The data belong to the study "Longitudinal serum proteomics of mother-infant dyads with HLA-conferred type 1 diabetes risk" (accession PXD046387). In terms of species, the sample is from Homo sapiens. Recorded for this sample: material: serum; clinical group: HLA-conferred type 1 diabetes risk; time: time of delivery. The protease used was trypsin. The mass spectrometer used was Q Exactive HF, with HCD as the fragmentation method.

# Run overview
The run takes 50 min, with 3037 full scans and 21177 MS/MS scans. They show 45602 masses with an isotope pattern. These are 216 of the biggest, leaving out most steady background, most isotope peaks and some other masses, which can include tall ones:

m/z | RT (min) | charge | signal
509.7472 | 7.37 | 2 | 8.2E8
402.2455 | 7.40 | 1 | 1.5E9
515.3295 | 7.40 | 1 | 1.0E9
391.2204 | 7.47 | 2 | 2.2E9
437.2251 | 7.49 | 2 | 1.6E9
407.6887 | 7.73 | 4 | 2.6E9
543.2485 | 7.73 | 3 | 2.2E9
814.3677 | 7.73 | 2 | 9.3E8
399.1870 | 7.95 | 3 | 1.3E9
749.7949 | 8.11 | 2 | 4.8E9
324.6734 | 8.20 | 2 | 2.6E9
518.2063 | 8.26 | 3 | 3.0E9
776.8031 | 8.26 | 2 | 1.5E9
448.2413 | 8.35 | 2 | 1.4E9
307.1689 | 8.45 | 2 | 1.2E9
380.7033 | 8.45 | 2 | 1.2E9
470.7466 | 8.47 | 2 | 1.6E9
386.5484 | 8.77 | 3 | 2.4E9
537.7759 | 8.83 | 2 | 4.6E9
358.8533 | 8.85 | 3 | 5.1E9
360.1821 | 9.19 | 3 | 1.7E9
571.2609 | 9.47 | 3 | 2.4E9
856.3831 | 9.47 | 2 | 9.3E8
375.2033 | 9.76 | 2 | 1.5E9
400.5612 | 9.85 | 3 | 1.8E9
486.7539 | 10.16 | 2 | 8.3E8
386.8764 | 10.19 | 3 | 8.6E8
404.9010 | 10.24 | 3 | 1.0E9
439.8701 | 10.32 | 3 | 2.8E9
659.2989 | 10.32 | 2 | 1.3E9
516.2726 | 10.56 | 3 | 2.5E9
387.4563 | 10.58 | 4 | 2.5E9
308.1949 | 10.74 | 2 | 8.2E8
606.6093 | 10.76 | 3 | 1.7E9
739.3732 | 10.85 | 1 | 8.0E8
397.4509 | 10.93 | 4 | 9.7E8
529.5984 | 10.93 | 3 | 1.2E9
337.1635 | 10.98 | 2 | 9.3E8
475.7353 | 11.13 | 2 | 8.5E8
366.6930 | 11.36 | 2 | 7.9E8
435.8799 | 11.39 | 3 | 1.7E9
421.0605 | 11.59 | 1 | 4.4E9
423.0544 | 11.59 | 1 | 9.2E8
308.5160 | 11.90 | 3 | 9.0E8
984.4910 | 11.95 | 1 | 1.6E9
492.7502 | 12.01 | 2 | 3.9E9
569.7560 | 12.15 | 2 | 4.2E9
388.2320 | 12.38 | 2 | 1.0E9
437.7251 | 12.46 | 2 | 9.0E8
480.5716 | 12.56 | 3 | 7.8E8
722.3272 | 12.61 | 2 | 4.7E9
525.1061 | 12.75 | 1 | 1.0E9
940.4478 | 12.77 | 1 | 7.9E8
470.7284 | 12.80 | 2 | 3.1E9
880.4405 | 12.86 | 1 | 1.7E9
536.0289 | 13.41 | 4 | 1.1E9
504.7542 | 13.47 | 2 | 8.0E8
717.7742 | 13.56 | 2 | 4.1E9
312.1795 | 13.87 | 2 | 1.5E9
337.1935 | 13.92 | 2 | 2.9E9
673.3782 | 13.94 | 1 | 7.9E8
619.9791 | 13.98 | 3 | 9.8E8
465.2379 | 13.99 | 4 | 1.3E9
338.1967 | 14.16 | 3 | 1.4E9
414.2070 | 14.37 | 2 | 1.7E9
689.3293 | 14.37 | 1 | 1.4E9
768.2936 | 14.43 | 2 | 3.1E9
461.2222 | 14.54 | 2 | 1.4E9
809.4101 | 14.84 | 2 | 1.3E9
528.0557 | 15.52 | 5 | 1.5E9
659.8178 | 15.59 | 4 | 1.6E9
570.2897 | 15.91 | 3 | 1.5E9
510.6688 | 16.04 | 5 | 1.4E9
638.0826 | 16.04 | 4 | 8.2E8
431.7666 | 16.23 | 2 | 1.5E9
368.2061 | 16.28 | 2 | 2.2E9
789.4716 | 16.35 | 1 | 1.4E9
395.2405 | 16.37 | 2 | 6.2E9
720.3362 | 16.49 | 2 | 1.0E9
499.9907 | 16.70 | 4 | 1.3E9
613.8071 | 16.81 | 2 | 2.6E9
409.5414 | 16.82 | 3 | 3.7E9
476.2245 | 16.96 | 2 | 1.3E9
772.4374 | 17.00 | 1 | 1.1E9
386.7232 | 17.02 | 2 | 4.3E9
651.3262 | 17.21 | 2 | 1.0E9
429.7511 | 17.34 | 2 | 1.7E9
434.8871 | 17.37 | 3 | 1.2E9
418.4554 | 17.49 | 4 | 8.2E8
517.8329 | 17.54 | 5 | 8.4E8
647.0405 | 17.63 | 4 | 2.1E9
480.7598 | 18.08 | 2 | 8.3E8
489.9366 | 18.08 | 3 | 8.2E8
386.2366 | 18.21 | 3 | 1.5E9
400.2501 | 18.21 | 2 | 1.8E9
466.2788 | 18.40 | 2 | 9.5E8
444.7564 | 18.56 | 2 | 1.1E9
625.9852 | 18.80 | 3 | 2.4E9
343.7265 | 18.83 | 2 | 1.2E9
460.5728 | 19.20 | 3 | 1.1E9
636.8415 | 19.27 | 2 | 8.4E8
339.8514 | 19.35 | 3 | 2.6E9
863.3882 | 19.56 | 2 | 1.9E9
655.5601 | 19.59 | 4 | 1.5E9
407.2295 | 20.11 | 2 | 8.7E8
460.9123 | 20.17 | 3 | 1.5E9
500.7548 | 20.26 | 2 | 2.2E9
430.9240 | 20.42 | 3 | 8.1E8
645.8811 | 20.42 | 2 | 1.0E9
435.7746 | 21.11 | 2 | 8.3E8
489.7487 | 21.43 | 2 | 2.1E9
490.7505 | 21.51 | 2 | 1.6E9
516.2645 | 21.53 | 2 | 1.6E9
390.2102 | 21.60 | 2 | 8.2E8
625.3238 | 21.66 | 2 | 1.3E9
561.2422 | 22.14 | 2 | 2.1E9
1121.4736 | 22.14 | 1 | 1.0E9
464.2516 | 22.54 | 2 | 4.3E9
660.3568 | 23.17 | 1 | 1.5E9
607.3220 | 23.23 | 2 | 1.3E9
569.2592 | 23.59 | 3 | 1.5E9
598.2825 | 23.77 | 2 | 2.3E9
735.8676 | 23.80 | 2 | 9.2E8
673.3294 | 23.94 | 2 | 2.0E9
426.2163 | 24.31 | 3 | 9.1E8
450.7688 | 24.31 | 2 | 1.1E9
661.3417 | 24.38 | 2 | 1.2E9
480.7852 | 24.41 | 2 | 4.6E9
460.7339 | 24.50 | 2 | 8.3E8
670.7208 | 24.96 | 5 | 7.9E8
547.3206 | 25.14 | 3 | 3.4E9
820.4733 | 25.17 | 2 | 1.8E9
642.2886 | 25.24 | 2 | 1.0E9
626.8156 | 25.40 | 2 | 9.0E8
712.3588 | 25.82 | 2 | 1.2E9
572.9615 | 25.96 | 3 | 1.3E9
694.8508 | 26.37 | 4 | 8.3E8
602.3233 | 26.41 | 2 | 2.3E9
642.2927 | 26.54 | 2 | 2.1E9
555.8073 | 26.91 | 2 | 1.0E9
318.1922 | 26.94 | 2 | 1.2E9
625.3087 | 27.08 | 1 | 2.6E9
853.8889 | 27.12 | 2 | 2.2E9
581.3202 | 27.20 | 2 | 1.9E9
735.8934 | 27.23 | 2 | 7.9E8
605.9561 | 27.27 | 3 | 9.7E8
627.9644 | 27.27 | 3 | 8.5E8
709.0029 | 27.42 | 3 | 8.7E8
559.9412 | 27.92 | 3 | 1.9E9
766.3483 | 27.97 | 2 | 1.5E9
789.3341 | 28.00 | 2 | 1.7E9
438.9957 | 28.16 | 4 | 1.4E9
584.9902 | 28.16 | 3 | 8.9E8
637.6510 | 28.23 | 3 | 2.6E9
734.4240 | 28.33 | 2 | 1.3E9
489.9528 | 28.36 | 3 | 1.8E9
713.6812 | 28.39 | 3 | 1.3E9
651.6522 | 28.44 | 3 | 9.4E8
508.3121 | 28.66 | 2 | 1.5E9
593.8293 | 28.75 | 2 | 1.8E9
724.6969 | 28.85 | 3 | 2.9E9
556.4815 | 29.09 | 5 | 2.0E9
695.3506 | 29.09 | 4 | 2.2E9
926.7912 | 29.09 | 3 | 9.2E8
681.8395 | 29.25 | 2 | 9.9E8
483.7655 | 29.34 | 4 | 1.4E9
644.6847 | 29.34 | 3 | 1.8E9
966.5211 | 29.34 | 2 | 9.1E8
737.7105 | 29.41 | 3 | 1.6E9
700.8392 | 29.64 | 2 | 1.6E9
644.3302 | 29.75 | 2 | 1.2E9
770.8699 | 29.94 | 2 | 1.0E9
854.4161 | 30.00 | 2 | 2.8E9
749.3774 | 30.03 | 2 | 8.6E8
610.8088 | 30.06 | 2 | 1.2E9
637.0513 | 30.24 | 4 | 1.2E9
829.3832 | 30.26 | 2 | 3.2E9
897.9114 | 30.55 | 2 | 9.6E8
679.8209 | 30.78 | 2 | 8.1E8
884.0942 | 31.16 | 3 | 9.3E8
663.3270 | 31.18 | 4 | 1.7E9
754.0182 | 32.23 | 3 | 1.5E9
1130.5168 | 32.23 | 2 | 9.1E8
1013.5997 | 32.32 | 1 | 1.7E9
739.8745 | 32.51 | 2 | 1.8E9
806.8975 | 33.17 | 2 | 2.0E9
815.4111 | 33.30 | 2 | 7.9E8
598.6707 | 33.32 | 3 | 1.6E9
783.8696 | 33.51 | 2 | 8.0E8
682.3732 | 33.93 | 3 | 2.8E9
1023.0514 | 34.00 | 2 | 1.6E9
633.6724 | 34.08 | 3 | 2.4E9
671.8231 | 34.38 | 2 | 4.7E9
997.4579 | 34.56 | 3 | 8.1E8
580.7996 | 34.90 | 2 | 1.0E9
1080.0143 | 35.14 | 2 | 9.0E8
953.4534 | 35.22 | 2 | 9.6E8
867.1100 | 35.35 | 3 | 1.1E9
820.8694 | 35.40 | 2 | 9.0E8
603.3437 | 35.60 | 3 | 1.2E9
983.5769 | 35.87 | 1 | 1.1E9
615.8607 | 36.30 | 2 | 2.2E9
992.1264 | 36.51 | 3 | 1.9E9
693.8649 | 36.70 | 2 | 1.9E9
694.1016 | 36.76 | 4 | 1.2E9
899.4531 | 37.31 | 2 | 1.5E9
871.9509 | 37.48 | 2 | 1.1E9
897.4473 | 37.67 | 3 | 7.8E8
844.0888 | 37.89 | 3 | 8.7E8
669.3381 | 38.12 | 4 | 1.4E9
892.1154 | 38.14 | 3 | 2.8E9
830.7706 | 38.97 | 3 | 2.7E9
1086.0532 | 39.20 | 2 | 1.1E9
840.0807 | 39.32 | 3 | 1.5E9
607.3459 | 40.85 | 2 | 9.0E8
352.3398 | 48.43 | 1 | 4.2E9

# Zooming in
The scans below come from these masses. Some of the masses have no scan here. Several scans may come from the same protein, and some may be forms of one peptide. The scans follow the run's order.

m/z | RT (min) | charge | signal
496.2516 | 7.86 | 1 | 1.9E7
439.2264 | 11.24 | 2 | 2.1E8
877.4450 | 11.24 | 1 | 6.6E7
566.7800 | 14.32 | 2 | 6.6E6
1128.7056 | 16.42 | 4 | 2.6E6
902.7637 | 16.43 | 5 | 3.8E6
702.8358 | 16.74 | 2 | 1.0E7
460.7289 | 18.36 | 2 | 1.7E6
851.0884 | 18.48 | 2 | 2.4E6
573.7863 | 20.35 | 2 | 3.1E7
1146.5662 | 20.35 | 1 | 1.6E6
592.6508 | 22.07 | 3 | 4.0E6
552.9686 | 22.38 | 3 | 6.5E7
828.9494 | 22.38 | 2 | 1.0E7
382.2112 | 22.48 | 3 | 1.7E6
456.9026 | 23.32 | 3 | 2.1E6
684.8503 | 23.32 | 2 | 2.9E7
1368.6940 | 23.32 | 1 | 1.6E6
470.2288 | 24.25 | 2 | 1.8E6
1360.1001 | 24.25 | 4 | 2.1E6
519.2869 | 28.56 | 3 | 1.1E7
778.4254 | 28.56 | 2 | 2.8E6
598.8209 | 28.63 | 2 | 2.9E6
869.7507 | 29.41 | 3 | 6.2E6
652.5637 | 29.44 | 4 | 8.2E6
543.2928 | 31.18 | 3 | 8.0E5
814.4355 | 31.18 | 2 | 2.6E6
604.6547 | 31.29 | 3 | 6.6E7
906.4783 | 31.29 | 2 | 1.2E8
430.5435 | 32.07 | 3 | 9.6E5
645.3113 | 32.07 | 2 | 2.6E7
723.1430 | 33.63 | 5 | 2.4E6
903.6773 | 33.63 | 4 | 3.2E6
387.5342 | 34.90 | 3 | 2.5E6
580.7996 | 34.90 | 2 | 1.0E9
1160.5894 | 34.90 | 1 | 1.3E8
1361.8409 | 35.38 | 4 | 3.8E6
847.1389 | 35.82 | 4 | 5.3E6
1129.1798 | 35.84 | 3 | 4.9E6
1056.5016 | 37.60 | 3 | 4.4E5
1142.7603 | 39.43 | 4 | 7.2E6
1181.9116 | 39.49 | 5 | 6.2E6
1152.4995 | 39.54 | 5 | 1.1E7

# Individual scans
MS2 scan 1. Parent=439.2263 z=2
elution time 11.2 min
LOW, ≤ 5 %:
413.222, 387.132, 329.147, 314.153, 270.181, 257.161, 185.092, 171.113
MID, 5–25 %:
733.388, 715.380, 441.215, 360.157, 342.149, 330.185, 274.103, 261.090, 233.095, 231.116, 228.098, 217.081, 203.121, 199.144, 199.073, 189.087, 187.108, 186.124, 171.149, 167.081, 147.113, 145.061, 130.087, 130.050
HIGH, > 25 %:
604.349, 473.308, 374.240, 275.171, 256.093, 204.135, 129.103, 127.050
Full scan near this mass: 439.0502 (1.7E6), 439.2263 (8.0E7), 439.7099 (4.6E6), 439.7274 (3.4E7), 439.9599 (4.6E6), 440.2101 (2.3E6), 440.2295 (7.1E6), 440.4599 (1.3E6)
What it could be:
  GSEMVVAGK (0.99)
Protein: Inter-alpha-trypsin inhibitor heavy chain H4 (ITIH4, Q14624)
Fragment assignments: y1 +K (147.113), y2 +G (204.135), y3 +A (275.171), y4 +V (374.240), y5 +V (473.308), y6 +M (604.349), y7 +E (733.388), b2 +GS (145.061), b3 +E (274.103), y1-H2O (129.103), y1-NH3 (130.087), y2-H2O (186.124), y2-NH3 (187.108), y3-H2O (257.161), y7-H2O (715.380), b2-H2O (127.050), b3-H2O (256.093), b4-H2O (387.132), int VA (171.113), int VV-CO (171.149), int SE-CO (189.087), int SE-H2O (199.073), int VV (199.144), int MV-CO (203.121), int SE (217.081), int MV (231.116), int EM-CO (233.095), int EM (261.090), int VVA (270.181), int MVV (330.185), int EMV-H2O (342.149), int EMV (360.157)

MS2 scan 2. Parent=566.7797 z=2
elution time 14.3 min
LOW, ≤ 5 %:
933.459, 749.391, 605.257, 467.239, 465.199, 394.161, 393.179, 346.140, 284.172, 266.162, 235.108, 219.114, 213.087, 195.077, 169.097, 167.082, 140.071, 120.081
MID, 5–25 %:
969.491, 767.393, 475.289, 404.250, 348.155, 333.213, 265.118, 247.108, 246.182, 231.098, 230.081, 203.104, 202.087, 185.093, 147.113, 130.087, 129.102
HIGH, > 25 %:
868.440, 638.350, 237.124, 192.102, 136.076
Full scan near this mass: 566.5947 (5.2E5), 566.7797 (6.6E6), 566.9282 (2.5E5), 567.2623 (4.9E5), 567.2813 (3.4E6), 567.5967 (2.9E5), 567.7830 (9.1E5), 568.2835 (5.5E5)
What it could be:
  YTTEYAASVK (0.99)
Protein: Immunoglobulin heavy variable 3-72 (IGHV3-72, A0A0B4J1Y9)
Fragment assignments: y1 +K (147.113), y2 +V (246.182), y3 +S (333.213), y4 +A (404.250), y5 +A (475.289), y6 +Y (638.350), y7 +E (767.393), y8 +T (868.440), y9 +T (969.491), b2 +YT (265.118), y1-H2O (129.102), y1-NH3 (130.087), y7-H2O (749.391), b2-H2O (247.108), b3-H2O (348.155), a2 (237.124), int TT-H2O (185.093), int TT (203.104), int TE-H2O (213.087), int TE (231.098), int YA (235.108), int YAAS (393.179), int TEY (394.161), int TEYA (465.199), Y immonium (136.076)

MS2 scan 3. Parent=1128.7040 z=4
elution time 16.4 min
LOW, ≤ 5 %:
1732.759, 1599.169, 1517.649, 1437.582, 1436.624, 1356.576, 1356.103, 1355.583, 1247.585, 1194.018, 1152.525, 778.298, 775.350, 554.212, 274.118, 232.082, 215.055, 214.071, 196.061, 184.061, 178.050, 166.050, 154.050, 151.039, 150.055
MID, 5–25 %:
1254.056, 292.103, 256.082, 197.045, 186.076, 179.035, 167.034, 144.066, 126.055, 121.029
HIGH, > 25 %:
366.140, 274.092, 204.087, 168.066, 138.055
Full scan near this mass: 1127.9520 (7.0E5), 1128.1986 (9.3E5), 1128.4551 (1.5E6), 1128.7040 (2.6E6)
What it could be:
  IC(cam)AMEGLPQKHNFSHC(cam)C(cam)SK carrying about 2206 Da of N-glycan of unsettled composition, taking the precursor as the M+2 isotope peak (0.90)
Protein: Afamin (AFM, P43652)
Fragment assignments: y4 (554.212), y6 +SH (778.298), b2 +IC(cam) (274.118), b7 (775.350), b11-H2O (1247.585), HexNAc fragment (138.055), HexNAc fragment (144.066), HexNAc-2H2O (168.066), HexNAc-H2O (186.076), HexNAc (204.087), NeuAc-H2O (274.092), NeuAc (292.103), HexHexNAc (366.140), Y0^2 (1152.525), Y1^2 (1254.056), Y2^2 (1355.583), Y3^2 (1436.624), Y4^2 (1517.649)

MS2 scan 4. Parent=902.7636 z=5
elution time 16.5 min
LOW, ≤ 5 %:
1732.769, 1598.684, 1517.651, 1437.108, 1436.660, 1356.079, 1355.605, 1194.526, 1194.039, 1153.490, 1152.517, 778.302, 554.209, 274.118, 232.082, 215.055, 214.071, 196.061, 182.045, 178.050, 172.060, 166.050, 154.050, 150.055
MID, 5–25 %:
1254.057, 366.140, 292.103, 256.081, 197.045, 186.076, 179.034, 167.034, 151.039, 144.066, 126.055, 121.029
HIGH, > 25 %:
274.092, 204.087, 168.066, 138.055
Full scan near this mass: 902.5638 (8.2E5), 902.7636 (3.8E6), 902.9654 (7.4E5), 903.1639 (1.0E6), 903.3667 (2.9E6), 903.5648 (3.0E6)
What it could be: not identified

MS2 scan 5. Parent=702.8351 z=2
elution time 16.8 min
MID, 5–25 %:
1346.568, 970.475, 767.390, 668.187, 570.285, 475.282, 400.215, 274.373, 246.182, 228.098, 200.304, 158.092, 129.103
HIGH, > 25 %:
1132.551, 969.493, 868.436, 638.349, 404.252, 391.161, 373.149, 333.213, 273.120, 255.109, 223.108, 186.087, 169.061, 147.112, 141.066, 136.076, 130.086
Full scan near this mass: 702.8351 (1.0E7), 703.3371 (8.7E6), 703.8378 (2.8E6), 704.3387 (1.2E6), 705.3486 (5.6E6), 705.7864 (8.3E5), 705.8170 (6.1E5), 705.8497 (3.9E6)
Compared with scan 2, this peptide measures about 272.11 Da heavier. Recurring here: scan 2's y2, y3, y4, y5, y6, y7, y8 and y9.
What it could be:
  ANSYTTEYAASVK (0.99)
Protein: Immunoglobulin heavy variable 3-72 (IGHV3-72, A0A0B4J1Y9)
Fragment assignments: y1 +K (147.112), y2 +V (246.182), y3 +S (333.213), y4 +A (404.252), y5 +A (475.282), y6 +Y (638.349), y7 +E (767.390), y8 +T (868.436), y9 +T (969.493), y10 +Y (1132.551), b2 +AN (186.087), b3 +S (273.120), y1-H2O (129.103), y1-NH3 (130.086), b2-NH3 (169.061), b3-H2O (255.109), a2 (158.092), Y immonium (136.076)

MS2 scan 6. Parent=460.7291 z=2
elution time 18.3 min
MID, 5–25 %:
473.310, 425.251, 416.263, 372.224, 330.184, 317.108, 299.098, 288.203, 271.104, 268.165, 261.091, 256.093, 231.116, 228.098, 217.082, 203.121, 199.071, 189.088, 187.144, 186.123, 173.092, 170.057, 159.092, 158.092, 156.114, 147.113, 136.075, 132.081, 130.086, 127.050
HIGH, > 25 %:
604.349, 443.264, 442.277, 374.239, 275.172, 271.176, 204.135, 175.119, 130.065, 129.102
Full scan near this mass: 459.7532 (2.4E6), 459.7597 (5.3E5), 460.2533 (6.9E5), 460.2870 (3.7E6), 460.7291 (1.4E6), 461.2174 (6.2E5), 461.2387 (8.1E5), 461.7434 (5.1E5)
Against scan 1, the neutral mass is about 43.01 Da heavier. Shared peaks include that scan's y1, y2, y3, y4, y5 and y6. Shifted by that mass: scan 1's b3 to 317.108.
What it could be:
  (carb)-GSEMVVAGK (0.85)
  something unlisted (0.15)
Protein: Inter-alpha-trypsin inhibitor heavy chain H4 (ITIH4, Q14624)
Fragment assignments: y1 +K (147.113), y2 +G (204.135), y3 +A (275.172), y4 +V (374.239), y5 +V (473.310), y6 +M (604.349), b3 +(carb)-GSE (317.108), y1-H2O (129.102), y1-NH3 (130.086), y2-H2O (186.123), b2-H2O (170.057), b3-H2O (299.098), int MVV (330.184)

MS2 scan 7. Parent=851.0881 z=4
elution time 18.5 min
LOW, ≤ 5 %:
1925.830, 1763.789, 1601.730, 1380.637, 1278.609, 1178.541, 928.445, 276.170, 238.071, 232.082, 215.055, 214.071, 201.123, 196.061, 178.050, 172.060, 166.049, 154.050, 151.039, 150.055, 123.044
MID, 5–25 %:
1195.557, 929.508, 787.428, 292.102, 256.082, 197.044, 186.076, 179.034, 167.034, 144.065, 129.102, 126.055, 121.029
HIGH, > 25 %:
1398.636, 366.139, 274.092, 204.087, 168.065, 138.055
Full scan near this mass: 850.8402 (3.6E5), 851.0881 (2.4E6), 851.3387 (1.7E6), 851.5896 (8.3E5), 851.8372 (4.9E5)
What it could be: no reliable match

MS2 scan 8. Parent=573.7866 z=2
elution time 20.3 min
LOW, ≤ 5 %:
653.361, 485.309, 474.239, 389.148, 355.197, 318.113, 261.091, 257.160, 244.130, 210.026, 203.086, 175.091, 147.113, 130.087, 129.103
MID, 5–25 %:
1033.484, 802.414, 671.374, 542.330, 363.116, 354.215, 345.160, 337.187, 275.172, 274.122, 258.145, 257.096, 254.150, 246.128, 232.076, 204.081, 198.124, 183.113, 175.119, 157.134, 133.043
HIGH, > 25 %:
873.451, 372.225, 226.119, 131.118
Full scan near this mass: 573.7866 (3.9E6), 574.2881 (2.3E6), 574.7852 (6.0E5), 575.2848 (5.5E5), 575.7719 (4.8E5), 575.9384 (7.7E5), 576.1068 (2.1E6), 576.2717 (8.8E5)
What it could be:
  IC(cam)AMEGLPQK (0.99)
Protein: Afamin (AFM, P43652)
Fragment assignments: y1 +K (147.113), y2 +Q (275.172), y3 +P (372.225), y4 +L (485.309), y5 +G (542.330), y6 +E (671.374), y7 +M (802.414), y8 +A (873.451), y9 +C(cam) (1033.484), b2 +IC(cam) (274.122), b3 +A (345.160), y1-H2O (129.103), y1-NH3 (130.087), y2-H2O (257.160), y2-NH3 (258.145), y3-H2O (354.215), y3-NH3 (355.197), y6-H2O (653.361), a2 (246.128), int AM-CO (175.091), int PQ-CO (198.124), int AM (203.086), int C(cam)A-CO (204.081), int PQ (226.119), int C(cam)A (232.076), int ME (261.091), int MEG (318.113), int C(cam)AM (363.116), int AMEG (389.148), C(cam) immonium (133.043)

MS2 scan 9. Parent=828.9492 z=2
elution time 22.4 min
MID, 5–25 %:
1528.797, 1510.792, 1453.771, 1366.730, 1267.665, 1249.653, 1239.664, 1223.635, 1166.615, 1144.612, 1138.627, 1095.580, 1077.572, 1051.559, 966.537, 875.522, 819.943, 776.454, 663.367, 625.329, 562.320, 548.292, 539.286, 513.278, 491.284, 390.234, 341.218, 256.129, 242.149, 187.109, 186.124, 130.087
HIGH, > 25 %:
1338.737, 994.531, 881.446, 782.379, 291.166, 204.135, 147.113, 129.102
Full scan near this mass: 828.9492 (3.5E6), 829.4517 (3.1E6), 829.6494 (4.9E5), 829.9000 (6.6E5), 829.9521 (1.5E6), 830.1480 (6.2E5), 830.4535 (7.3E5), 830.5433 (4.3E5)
What it could be:
  LQDRGPDVLTATVSGK (0.99)
Protein: Inter-alpha-trypsin inhibitor heavy chain H4 (ITIH4, Q14624)
Fragment assignments: y1 +K (147.113), y2 +G (204.135), y3 +S (291.166), y4 +V (390.234), y5 +T (491.284), y6 +A (562.320), y7 +T (663.367), y8 +L (776.454), y9 +V (875.522), y12 +GPD (1144.612), b2 +LQ (242.149), b4 +DR (513.278), b7 +GPD (782.379), b8 +V (881.446), b9 +L (994.531), b10 +T (1095.580), b10^2 (548.292), b11 +A (1166.615), b12 +T (1267.665), b13 +V (1366.730), b14 +S (1453.771), b15 +G (1510.792), y1-H2O (129.102), y1-NH3 (130.087), y2-H2O (186.124), y2-NH3 (187.109), b10-H2O (1077.572), b10-H2O^2 (539.286), b12-H2O (1249.653), b12-H2O^2 (625.329), a9 (966.537), a11 (1138.627), a12 (1239.664), a13 (1338.737), p-H2O^2 (819.943)

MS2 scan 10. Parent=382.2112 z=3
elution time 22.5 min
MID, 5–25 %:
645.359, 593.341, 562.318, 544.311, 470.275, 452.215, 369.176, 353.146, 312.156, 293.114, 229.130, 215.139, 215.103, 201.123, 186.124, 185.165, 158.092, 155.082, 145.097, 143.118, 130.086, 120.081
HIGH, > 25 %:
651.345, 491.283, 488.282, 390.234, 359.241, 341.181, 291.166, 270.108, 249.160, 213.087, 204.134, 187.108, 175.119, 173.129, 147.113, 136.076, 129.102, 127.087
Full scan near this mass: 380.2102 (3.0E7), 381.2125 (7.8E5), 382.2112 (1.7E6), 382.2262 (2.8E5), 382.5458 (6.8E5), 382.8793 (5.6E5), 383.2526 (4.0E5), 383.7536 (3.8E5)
Relative to scan 9, the neutral mass is about 512.27 Da lighter. Shared peaks include that scan's y1, y2, y3, y4, y5 and y6. Shifted by that mass: scan 9's b7 to 270.108 (b3 here), b8 to 369.176 (b4 here).
What it could be:
  GPDVLTATVSGK (0.99)
Protein: Inter-alpha-trypsin inhibitor heavy chain H4 (ITIH4, Q14624)
Fragment assignments: y1 +K (147.113), y2 +G (204.134), y3 +S (291.166), y4 +V (390.234), y5 +T (491.283), y6 +A (562.318), b2 +GP (155.082), b3 +D (270.108), b4 +V (369.176), y1-H2O (129.102), y1-NH3 (130.086), y2-H2O (186.124), y2-NH3 (187.108), y7-H2O (645.359), a2 (127.087), a4 (341.181), int PDV (312.156)

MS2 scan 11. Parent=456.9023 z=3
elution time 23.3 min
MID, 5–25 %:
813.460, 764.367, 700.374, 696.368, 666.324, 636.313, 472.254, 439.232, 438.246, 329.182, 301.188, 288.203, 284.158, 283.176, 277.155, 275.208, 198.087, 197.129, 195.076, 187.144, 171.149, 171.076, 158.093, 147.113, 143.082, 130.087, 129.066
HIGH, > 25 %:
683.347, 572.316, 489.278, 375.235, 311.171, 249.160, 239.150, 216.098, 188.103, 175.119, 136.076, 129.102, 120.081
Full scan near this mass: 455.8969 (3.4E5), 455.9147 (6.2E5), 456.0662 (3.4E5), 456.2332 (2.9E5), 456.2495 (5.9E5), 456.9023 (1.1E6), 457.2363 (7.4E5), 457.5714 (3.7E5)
What it could be:
  NTLYLQM(ox)NSLR (0.99)
Protein: Immunoglobulin heavy variable 3-30-5 (IGHV3-30-5, P0DP03) (or a close relative)
Fragment assignments: y1 +R (175.119), y2 +L (288.203), y3 +S (375.235), y4 +N (489.278), y5 +M(ox) (636.313), y6 +Q (764.367), y7^2 +L (439.232), b2 +NT (216.098), b3 +L (329.182), y1-NH3 (158.093), y4-NH3 (472.254), y5-CH4SO (572.316), y6-CH4SO (700.374), y7-CH4SO (813.460), b2-H2O (198.087), b3-H2O (311.171), a2 (188.103), a3 (301.188), int LY-CO (249.160), int LY (277.155), Y immonium (136.076)

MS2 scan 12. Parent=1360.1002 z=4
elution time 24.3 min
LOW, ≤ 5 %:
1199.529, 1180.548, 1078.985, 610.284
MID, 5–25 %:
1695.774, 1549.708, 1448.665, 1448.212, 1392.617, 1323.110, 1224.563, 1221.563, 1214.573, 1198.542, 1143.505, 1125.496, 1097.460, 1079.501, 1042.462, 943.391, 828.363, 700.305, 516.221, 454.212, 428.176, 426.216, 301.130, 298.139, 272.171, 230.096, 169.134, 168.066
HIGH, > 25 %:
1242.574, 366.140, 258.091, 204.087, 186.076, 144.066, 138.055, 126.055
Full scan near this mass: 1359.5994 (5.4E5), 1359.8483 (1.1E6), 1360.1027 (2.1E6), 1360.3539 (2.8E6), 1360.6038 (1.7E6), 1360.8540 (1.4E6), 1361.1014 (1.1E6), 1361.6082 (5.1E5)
What it could be: none found

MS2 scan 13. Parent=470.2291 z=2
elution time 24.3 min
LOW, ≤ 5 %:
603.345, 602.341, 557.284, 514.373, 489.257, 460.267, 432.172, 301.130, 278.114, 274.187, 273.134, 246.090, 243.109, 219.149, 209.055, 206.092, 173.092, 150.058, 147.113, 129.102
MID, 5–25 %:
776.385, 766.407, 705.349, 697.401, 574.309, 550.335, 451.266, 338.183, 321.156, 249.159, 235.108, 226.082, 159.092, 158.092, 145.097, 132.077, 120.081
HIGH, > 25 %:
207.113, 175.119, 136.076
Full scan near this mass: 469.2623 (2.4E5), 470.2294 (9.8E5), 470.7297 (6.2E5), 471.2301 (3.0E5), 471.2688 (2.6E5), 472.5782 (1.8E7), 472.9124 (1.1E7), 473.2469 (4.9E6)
What it could be:
  YAMNWVR (0.99)
Protein: Immunoglobulin heavy variable 7-4-1 (IGHV7-4-1, A0A0J9YVY3)
Fragment assignments: y1 +R (175.119), y2 +V (274.187), y3 +W (460.267), y4 +N (574.309), y5 +M (705.349), y6 +A (776.385), b2 +YA (235.108), y1-NH3 (158.092), y4-NH3 (557.284), a2 (207.113), int MN (246.090), int NW-CO (273.134), int NW (301.130), int MNW (432.172), Y immonium (136.076), W immonium (159.092)

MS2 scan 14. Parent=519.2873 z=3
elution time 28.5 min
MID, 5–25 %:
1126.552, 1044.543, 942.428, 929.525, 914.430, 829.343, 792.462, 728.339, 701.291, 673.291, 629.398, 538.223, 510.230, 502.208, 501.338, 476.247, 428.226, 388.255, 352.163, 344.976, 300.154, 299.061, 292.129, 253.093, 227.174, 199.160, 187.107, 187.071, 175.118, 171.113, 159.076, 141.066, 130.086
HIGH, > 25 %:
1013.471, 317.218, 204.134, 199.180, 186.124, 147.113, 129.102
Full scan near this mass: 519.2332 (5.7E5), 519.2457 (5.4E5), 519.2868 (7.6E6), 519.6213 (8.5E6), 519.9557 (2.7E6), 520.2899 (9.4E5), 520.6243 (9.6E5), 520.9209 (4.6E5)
What it could be:
  LLGEVDHYQLALGK (0.99)
Protein: Ficolin-3 (FCN3, O75636)
Fragment assignments: y1 +K (147.113), y2 +G (204.134), y3 +L (317.218), y4 +A (388.255), y5 +L (501.338), y6 +Q (629.398), y7 +Y (792.462), y8 +H (929.525), y9 +D (1044.543), b2 +LL (227.174), y1-H2O (129.102), y1-NH3 (130.086), y2-H2O (186.124), y2-NH3 (187.107), a2 (199.180), int GE-CO (159.076), int LG (171.113), int GE (187.071), int DH (253.093), int YQ (292.129), int LGE (300.154), int VDH (352.163), int YQLA (476.247)

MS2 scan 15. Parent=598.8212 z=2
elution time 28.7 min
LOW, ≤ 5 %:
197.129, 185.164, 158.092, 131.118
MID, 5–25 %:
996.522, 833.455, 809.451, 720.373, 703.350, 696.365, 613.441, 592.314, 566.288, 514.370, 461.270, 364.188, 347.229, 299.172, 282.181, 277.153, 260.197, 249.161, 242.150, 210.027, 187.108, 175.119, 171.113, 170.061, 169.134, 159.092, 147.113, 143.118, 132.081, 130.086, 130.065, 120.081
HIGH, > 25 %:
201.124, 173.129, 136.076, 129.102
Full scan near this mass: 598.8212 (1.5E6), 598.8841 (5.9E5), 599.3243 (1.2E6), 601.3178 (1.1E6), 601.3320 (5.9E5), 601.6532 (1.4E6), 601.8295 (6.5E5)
What it could be:
  SLYLQMNSLK (0.99)
Protein: Immunoglobulin heavy variable 3-72 (IGHV3-72, A0A0B4J1Y9)
Fragment assignments: y1 +K (147.113), y2 +L (260.197), y3 +S (347.229), y4 +N (461.270), y5 +M (592.314), y6 +Q (720.373), y7 +L (833.455), y8 +Y (996.522), b2 +SL (201.124), b3 +Y (364.188), y1-H2O (129.102), y1-NH3 (130.086), y6-NH3 (703.350), a2 (173.129), int LQ (242.150), int LY-CO (249.161), int LY (277.153), Y immonium (136.076)

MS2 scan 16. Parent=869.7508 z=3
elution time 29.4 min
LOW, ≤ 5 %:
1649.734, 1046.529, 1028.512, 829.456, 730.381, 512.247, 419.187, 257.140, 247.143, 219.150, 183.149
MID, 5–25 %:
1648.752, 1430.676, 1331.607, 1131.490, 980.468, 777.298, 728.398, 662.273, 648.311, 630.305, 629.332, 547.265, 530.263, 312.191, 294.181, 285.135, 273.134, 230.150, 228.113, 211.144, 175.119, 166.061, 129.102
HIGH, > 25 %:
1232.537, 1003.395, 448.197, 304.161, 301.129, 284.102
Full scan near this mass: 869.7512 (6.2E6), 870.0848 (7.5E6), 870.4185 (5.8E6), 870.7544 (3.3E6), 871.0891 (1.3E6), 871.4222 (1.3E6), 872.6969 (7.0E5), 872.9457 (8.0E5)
What it could be:
  YHFVTPLTSMVVTKPEDNEDER (0.99)
Protein: Inter-alpha-trypsin inhibitor heavy chain H3 (ITIH3, Q06033)
Fragment assignments: y1 +R (175.119), y2 +E (304.161), y3 +D (419.187), y5 +NE (662.273), y6 +D (777.298), y8 +PE (1003.395), y9 +K (1131.490), y10 +T (1232.537), y11 +V (1331.607), y12 +V (1430.676), y14 +SM (1648.752), y17^2 +PLT (980.468), b2 +YH (301.129), b3 +F (448.197), b4 +V (547.265), b5 +T (648.311), b9 (1046.529), b5-H2O (630.305), b9-H2O (1028.512), a2 (273.134), int PL-CO (183.149), int PL (211.144), int FV-CO (219.150), int TK (230.150), int FV (247.143), int HF-CO (257.140), int HF (285.135), int TPL-H2O (294.181), int TPL (312.191), int PLTSM (530.263), int PLTSMV (629.332)

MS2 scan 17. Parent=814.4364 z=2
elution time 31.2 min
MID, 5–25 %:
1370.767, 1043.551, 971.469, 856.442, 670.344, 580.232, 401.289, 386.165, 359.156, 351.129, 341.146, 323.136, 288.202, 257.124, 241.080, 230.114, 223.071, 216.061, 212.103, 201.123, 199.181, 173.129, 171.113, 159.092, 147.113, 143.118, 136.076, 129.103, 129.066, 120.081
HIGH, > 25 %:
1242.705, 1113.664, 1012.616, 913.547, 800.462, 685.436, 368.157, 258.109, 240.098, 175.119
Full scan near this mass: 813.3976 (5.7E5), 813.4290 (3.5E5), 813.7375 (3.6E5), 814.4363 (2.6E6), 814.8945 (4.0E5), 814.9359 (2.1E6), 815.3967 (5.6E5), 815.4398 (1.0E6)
What it could be:
  EQQETVLDGNLIIR (0.99)
Protein: Inter-alpha-trypsin inhibitor heavy chain H4 (ITIH4, Q14624)
Fragment assignments: y1 +R (175.119), y2 +I (288.202), y3 +I (401.289), y6 +GNL (685.436), y7 +D (800.462), y8 +L (913.547), y9 +V (1012.616), y10 +T (1113.664), y11 +E (1242.705), y12 +Q (1370.767), b2 +EQ (258.109), b3 +Q (386.165), b2-H2O (240.098), b2-NH3 (241.080), b3-H2O (368.157), a2 (230.114), int TV-CO (173.129), int TV (201.123), int QQ (257.124), int QET-H2O (341.146), int QET (359.156)

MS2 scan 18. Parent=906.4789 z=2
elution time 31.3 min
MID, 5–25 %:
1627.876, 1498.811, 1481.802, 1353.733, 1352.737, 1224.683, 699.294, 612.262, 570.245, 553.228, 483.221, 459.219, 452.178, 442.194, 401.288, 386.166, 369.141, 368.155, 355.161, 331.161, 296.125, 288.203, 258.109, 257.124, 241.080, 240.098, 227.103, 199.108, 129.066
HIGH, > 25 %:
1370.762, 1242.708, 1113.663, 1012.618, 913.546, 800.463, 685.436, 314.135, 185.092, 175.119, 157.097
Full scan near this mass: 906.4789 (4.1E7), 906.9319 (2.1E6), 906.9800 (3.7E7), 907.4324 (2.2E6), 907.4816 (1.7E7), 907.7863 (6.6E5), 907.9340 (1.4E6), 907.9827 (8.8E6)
Compared with scan 17, the neutral mass is about 184.08 Da heavier. Recurring here: scan 17's y3, y6, y7, y8, y9, y10, y11 and y12. Moved by the same mass: scan 17's b2 to 442.194 (b4 here).
What it could be:
  SPEQQETVLDGNLIIR (0.99)
Protein: Inter-alpha-trypsin inhibitor heavy chain H4 (ITIH4, Q14624)
Fragment assignments: y1 +R (175.119), y2 +I (288.203), y3 +I (401.288), y6 +GNL (685.436), y7 +D (800.463), y8 +L (913.546), y9 +V (1012.618), y10 +T (1113.663), y11 +E (1242.708), y12 +Q (1370.762), y13 +Q (1498.811), y14 +E (1627.876), b2 +SP (185.092), b3 +E (314.135), b4 +Q (442.194), b6 +QE (699.294), y12-NH3 (1353.733), y13-NH3 (1481.802), b3-H2O (296.125), b5-NH3 (553.228), a2 (157.097), int PE-CO (199.108), int PE (227.103), int EQ-H2O (240.098), int QQ (257.124), int EQ (258.109), int PEQ (355.161), int EQQ-H2O (368.155), int EQQ (386.166), int PEQQ (483.221), int PEQQE (612.262)

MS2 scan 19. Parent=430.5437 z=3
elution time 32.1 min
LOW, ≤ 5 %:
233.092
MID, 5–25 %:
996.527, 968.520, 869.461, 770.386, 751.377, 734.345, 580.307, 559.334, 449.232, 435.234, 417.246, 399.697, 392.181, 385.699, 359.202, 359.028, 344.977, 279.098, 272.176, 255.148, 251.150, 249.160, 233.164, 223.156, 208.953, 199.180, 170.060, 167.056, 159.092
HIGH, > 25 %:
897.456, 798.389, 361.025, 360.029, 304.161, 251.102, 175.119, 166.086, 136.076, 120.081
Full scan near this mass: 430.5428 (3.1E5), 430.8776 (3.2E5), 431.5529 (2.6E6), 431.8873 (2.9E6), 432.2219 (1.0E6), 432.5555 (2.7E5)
What it could be:
  DYIFGNYIER (0.99)
Protein: Inter-alpha-trypsin inhibitor heavy chain H3 (ITIH3, Q06033)
Fragment assignments: y1 +R (175.119), y2 +E (304.161), y3 +I (417.246), y4 +Y (580.307), y6 +GN (751.377), b2 +DY (279.098), b3 +I (392.181), y6-NH3 (734.345), a2 (251.102), F immonium (120.081), Y immonium (136.076)

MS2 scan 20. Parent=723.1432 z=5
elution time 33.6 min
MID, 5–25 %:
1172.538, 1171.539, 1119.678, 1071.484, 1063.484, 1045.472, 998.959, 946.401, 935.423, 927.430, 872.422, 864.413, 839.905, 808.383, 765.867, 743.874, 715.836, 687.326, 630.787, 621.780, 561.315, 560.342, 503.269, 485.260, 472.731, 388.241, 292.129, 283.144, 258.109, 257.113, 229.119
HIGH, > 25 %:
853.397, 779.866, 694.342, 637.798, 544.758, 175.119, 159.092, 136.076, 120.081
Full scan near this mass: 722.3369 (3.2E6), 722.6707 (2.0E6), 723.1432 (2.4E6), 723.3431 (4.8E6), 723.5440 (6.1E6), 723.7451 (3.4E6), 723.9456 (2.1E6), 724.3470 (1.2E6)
What it could be:
  DTDRFSSHVGGTLGQFYQEVLWGSPAASDDGRR (0.99)
Protein: Inter-alpha-trypsin inhibitor heavy chain H4 (ITIH4, Q14624)
Fragment assignments: y1 +R (175.119), y3 +GR (388.241), y4 +D (503.269), y9^2 (472.731), y11^2 +GS (544.758), y12^2 +W (637.798), y13^2 +L (694.342), y14^2 +V (743.874), y16^2 +QE (872.422), b8 (946.401), b9 +V (1045.472), b12^2 +GGT (630.787), b13^2 +L (687.326), b14^2 +G (715.836), b15^2 +Q (779.866), b16^2 +F (853.397), b18^2 +YQ (998.959), b19^2 +E (1063.484), y4-H2O (485.260), y9-NH3 (927.430), y11-NH3 (1071.484), b12-H2O^2 (621.780), int EV (229.119), int QE (258.109), int YQ (292.129), F immonium (120.081), Y immonium (136.076), W immonium (159.092)

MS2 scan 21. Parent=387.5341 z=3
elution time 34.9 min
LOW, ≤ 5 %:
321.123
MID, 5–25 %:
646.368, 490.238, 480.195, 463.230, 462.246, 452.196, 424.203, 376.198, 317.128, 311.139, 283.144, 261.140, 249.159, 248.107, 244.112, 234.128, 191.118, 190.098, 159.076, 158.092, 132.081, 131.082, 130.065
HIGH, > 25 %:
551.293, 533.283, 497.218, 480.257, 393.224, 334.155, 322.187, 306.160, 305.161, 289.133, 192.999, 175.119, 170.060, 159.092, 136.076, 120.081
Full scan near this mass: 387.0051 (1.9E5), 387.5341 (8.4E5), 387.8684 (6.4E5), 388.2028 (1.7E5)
What it could be:
  WFYIASAFR (0.99)
Protein: Alpha-1-acid glycoprotein 1 (ORM1, P02763) (or a close relative)
Fragment assignments: y1 +R (175.119), y2 +F (322.187), y3 +A (393.224), y4 +S (480.257), y5 +A (551.293), b2 +WF (334.155), b3 +Y (497.218), y1-NH3 (158.092), y2-NH3 (305.161), y3-NH3 (376.198), y4-H2O (462.246), y4-NH3 (463.230), y5-H2O (533.283), y6-H2O (646.368), a2 (306.160), int AS-CO (131.082), int AS (159.076), int FY-CO (283.144), int FY (311.139), F immonium (120.081), Y immonium (136.076), W immonium (159.092)

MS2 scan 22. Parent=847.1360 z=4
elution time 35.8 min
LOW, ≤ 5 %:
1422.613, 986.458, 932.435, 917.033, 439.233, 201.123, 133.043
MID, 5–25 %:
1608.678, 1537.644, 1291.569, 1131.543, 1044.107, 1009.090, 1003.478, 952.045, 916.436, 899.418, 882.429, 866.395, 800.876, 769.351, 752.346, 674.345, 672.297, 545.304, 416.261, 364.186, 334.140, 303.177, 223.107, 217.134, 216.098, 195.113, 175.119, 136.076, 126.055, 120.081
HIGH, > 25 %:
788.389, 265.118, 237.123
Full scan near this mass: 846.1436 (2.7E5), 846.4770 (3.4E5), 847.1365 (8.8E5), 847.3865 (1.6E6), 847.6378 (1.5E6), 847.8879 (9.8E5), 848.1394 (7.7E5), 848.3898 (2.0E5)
What it could be:
  TYVPPPFSQDLFTFHADMC(cam)QSQNEELQR (0.99)
Protein: Afamin (AFM, P43652)
Fragment assignments: y1 +R (175.119), y2 +Q (303.177), y3 +L (416.261), y4 +E (545.304), y5 +E (674.345), y6 +N (788.389), y8 +SQ (1003.478), y9 +Q (1131.543), y10 +C(cam) (1291.569), y11 +M (1422.613), y12 +D (1537.644), y13 +A (1608.678), b2 +TY (265.118), b3 +V (364.186), y7-NH3 (899.418), y8-NH3 (986.458), a2 (237.123), int PP (195.113), int SQ (216.098), int PPPF (439.233), int PPFSQD (672.297), F immonium (120.081), C(cam) immonium (133.043), Y immonium (136.076)

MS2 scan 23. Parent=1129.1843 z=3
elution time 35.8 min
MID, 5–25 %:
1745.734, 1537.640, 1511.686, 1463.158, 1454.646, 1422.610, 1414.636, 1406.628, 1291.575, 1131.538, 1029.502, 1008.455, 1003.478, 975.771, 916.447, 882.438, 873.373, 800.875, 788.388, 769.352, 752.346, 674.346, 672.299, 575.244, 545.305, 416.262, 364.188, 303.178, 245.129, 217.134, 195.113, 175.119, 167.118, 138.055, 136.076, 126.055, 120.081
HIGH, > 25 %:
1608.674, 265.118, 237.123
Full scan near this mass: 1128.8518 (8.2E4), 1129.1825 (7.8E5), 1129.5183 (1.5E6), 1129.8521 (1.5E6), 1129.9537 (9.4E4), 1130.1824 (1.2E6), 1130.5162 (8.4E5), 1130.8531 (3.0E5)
The same neutral mass as scan 22, at another charge and at about the same time. Shared peaks include scan 22's y5, y6, y8, y9, y10, y11, y12 and y13.
What it could be:
  TYVPPPFSQDLFTFHADMC(cam)QSQNEELQR (0.99)
Protein: Afamin (AFM, P43652)
Fragment assignments: y1 +R (175.119), y2 +Q (303.178), y3 +L (416.262), y4 +E (545.305), y5 +E (674.346), y6 +N (788.388), y7 +Q (916.447), y8 +S (1003.478), y9 +Q (1131.538), y10 +C(cam) (1291.575), y11 +M (1422.610), y12 +D (1537.640), y13 +A (1608.674), y14 +H (1745.734), y14^2 (873.373), y23^2 (1414.636), y24^2 +P (1463.158), y25^2 +P (1511.686), b2 +TY (265.118), b3 +V (364.188), y24-NH3^2 (1454.646), a2 (237.123), int PP-CO (167.118), int PP (195.113), int PF-CO (217.134), int PF (245.129), int PFSQD (575.244), int PPFSQD (672.299), F immonium (120.081), Y immonium (136.076)

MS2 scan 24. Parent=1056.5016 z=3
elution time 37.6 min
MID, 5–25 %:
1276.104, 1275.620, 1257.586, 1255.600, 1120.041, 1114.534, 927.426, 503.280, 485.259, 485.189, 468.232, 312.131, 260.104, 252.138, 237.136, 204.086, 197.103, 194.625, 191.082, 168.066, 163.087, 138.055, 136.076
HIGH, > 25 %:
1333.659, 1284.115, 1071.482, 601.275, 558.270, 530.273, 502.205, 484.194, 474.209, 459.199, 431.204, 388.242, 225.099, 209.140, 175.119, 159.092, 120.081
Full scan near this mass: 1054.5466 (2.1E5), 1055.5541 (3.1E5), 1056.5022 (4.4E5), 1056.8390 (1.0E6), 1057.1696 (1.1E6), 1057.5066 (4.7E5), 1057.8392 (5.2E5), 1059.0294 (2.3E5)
What it could be:
  (carb)-FSSHVGGTLGQFYQEVLWGSPAASDDGRR (0.40)
  something unlisted (0.60)
Protein: Inter-alpha-trypsin inhibitor heavy chain H4 (ITIH4, Q14624), if the peptide is right
Fragment assignments: y1 +R (175.119), y3 +GR (388.242), y3^2 (194.625), y4^2 +D (252.138), y20^2 (1120.041), y23^2 +GTL (1255.600), y24^2 +G (1284.115), y25^2 +V (1333.659), b1 +(carb)-F (191.082), b4 +SSH (502.205), b5 +V (601.275), b11 (1114.534), b24^2 (1275.620), y4-H2O (485.259), y9-NH3 (927.426), y11-NH3 (1071.482), b2-H2O (260.104), b4-H2O (484.194), a1 (163.087), a4 (474.209), int SH-CO (197.103), int HV-CO (209.140), int SH (225.099), int HV (237.136), int SSH (312.131), F immonium (120.081), Y immonium (136.076), W immonium (159.092)

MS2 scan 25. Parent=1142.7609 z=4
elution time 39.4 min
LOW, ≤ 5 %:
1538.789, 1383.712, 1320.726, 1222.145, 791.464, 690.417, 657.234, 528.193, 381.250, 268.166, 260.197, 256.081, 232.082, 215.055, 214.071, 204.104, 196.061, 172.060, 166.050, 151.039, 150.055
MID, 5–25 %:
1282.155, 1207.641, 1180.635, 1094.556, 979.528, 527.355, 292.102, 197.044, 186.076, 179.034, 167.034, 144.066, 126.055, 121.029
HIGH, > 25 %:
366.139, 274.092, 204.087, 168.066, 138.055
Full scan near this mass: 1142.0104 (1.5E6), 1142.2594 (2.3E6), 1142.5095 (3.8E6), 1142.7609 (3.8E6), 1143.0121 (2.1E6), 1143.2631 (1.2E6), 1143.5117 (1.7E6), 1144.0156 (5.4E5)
What it could be:
  KAFITNFSMIIDGMTYPGIIK, glycosylated (about 2206 Da of glycan, composition uncertain), taking the precursor as the M+2 isotope peak (0.90)
Protein: Inter-alpha-trypsin inhibitor heavy chain H4 (ITIH4, Q14624)
Fragment assignments: y2 +IK (260.197), y5 +PGI (527.355), y6 +Y (690.417), y7 +T (791.464), y9 +GM (979.528), y10 +D (1094.556), y11 +I (1207.641), y12 +I (1320.726), y14 +SM (1538.789), HexNAc fragment (138.055), HexNAc fragment (144.066), HexNAc-2H2O (168.066), HexNAc-H2O (186.076), HexNAc (204.087), NeuAc-H2O (274.092), NeuAc (292.102), HexHexNAc (366.139), Hex2HexNAc (528.193), HexHexNAcNeuAc (657.234), Y0^2 (1180.635), Y1^2 (1282.155), Y2^2 (1383.712), int PGI (268.166), int PGII (381.250)

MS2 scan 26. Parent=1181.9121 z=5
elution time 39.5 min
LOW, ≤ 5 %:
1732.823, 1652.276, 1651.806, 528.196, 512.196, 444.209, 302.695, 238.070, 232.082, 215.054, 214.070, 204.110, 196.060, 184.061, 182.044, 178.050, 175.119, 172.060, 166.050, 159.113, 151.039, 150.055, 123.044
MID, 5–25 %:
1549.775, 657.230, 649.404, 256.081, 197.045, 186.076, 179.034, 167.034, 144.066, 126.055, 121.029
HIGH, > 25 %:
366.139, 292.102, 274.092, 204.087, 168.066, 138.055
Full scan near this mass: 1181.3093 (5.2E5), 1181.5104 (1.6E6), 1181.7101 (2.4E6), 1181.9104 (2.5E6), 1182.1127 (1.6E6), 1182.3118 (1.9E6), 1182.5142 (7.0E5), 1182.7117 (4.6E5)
What it could be: no confident match

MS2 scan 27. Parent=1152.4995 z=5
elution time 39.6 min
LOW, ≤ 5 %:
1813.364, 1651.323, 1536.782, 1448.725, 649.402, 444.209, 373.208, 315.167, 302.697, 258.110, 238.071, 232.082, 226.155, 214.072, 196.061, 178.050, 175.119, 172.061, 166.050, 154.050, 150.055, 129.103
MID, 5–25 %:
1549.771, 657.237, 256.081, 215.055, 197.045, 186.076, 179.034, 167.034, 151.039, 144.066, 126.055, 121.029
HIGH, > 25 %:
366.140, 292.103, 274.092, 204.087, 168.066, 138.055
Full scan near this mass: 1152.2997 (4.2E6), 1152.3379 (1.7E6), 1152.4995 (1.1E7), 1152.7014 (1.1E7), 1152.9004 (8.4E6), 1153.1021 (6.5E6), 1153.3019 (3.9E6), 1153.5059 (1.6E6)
What it could be: unknown

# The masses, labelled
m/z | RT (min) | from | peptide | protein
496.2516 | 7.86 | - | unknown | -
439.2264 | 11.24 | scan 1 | GSEMVVAGK | ITIH4
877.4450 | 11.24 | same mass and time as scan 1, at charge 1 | GSEMVVAGK | ITIH4
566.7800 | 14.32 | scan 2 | YTTEYAASVK | IGHV3-72
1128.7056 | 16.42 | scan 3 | IC(cam)AMEGLPQKHNFSHC(cam)C(cam)SK with an N-glycan of about 2206 Da, composition not settled, taking the precursor as the M+2 isotope peak | AFM
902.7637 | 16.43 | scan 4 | unknown | -
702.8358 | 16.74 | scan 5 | ANSYTTEYAASVK | IGHV3-72
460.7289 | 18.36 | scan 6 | (carb)-GSEMVVAGK | ITIH4
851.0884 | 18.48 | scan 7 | unknown | -
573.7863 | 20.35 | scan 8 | IC(cam)AMEGLPQK | AFM
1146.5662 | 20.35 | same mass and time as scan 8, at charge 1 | IC(cam)AMEGLPQK | AFM
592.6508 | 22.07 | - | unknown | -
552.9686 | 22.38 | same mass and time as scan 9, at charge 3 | LQDRGPDVLTATVSGK | ITIH4
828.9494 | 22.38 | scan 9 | LQDRGPDVLTATVSGK | ITIH4
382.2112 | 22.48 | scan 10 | GPDVLTATVSGK | ITIH4
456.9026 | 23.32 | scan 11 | NTLYLQM(ox)NSLR | IGHV3-30-5 (or a close relative)
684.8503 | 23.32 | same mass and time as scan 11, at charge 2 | NTLYLQM(ox)NSLR | IGHV3-30-5 (or a close relative)
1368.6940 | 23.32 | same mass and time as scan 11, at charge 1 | NTLYLQM(ox)NSLR | IGHV3-30-5 (or a close relative)
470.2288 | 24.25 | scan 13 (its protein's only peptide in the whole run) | YAMNWVR | IGHV7-4-1 (rests on one peptide)
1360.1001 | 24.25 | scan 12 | unknown | -
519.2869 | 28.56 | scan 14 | LLGEVDHYQLALGK | FCN3
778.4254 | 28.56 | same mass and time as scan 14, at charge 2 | LLGEVDHYQLALGK | FCN3
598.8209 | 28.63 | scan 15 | SLYLQMNSLK | IGHV3-72
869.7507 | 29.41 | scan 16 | YHFVTPLTSMVVTKPEDNEDER | ITIH3
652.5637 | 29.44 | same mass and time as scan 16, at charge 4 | YHFVTPLTSMVVTKPEDNEDER | ITIH3
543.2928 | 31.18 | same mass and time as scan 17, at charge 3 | EQQETVLDGNLIIR | ITIH4
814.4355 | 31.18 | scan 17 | EQQETVLDGNLIIR | ITIH4
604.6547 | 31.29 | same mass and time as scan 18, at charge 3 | SPEQQETVLDGNLIIR | ITIH4
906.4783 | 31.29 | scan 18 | SPEQQETVLDGNLIIR | ITIH4
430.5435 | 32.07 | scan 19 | DYIFGNYIER | ITIH3
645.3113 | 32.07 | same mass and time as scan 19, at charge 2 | DYIFGNYIER | ITIH3
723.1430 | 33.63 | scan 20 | DTDRFSSHVGGTLGQFYQEVLWGSPAASDDGRR | ITIH4
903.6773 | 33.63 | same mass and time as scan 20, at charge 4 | DTDRFSSHVGGTLGQFYQEVLWGSPAASDDGRR | ITIH4
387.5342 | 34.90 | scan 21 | WFYIASAFR | ORM1 (or a close relative)
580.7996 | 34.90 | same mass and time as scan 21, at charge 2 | WFYIASAFR | ORM1 (or a close relative)
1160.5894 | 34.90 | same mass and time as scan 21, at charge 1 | WFYIASAFR | ORM1 (or a close relative)
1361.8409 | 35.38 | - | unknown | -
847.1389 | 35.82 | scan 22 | TYVPPPFSQDLFTFHADMC(cam)QSQNEELQR | AFM
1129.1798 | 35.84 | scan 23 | TYVPPPFSQDLFTFHADMC(cam)QSQNEELQR | AFM
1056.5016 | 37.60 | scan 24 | (carb)-FSSHVGGTLGQFYQEVLWGSPAASDDGRR (only a guess) | ITIH4, if the peptide is right
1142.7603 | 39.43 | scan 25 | KAFITNFSMIIDGMTYPGIIK plus an N-glycan near 2206 Da; its composition is open, taking the precursor as the M+2 isotope peak | ITIH4
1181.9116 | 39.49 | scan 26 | unknown | -
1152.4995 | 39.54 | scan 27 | unknown | -

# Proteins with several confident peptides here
- Scans 1, 6, 9, 10, 17, 18, 20 and 25: 7 peptides of Inter-alpha-trypsin inhibitor heavy chain H4 (ITIH4, Q14624). These scans cover residues 76-96, 225-240, 488-512 and 863-895 of its 930 residues. Scan 24 may belong here too.
- Scans 2, 5 and 15: 3 peptides of Immunoglobulin heavy variable 3-72 (IGHV3-72, A0A0B4J1Y9). These scans cover residues 74-86 and 99-108 of its 119 residues.
- Scans 3, 8, 22 and 23: 3 peptides of Afamin (AFM, P43652). These scans cover residues 98-116 and 518-545 of its 599 residues.
- Scans 16 and 19: 2 peptides of Inter-alpha-trypsin inhibitor heavy chain H3 (ITIH3, Q06033). These scans cover residues 547-556 and 592-613 of its 890 residues.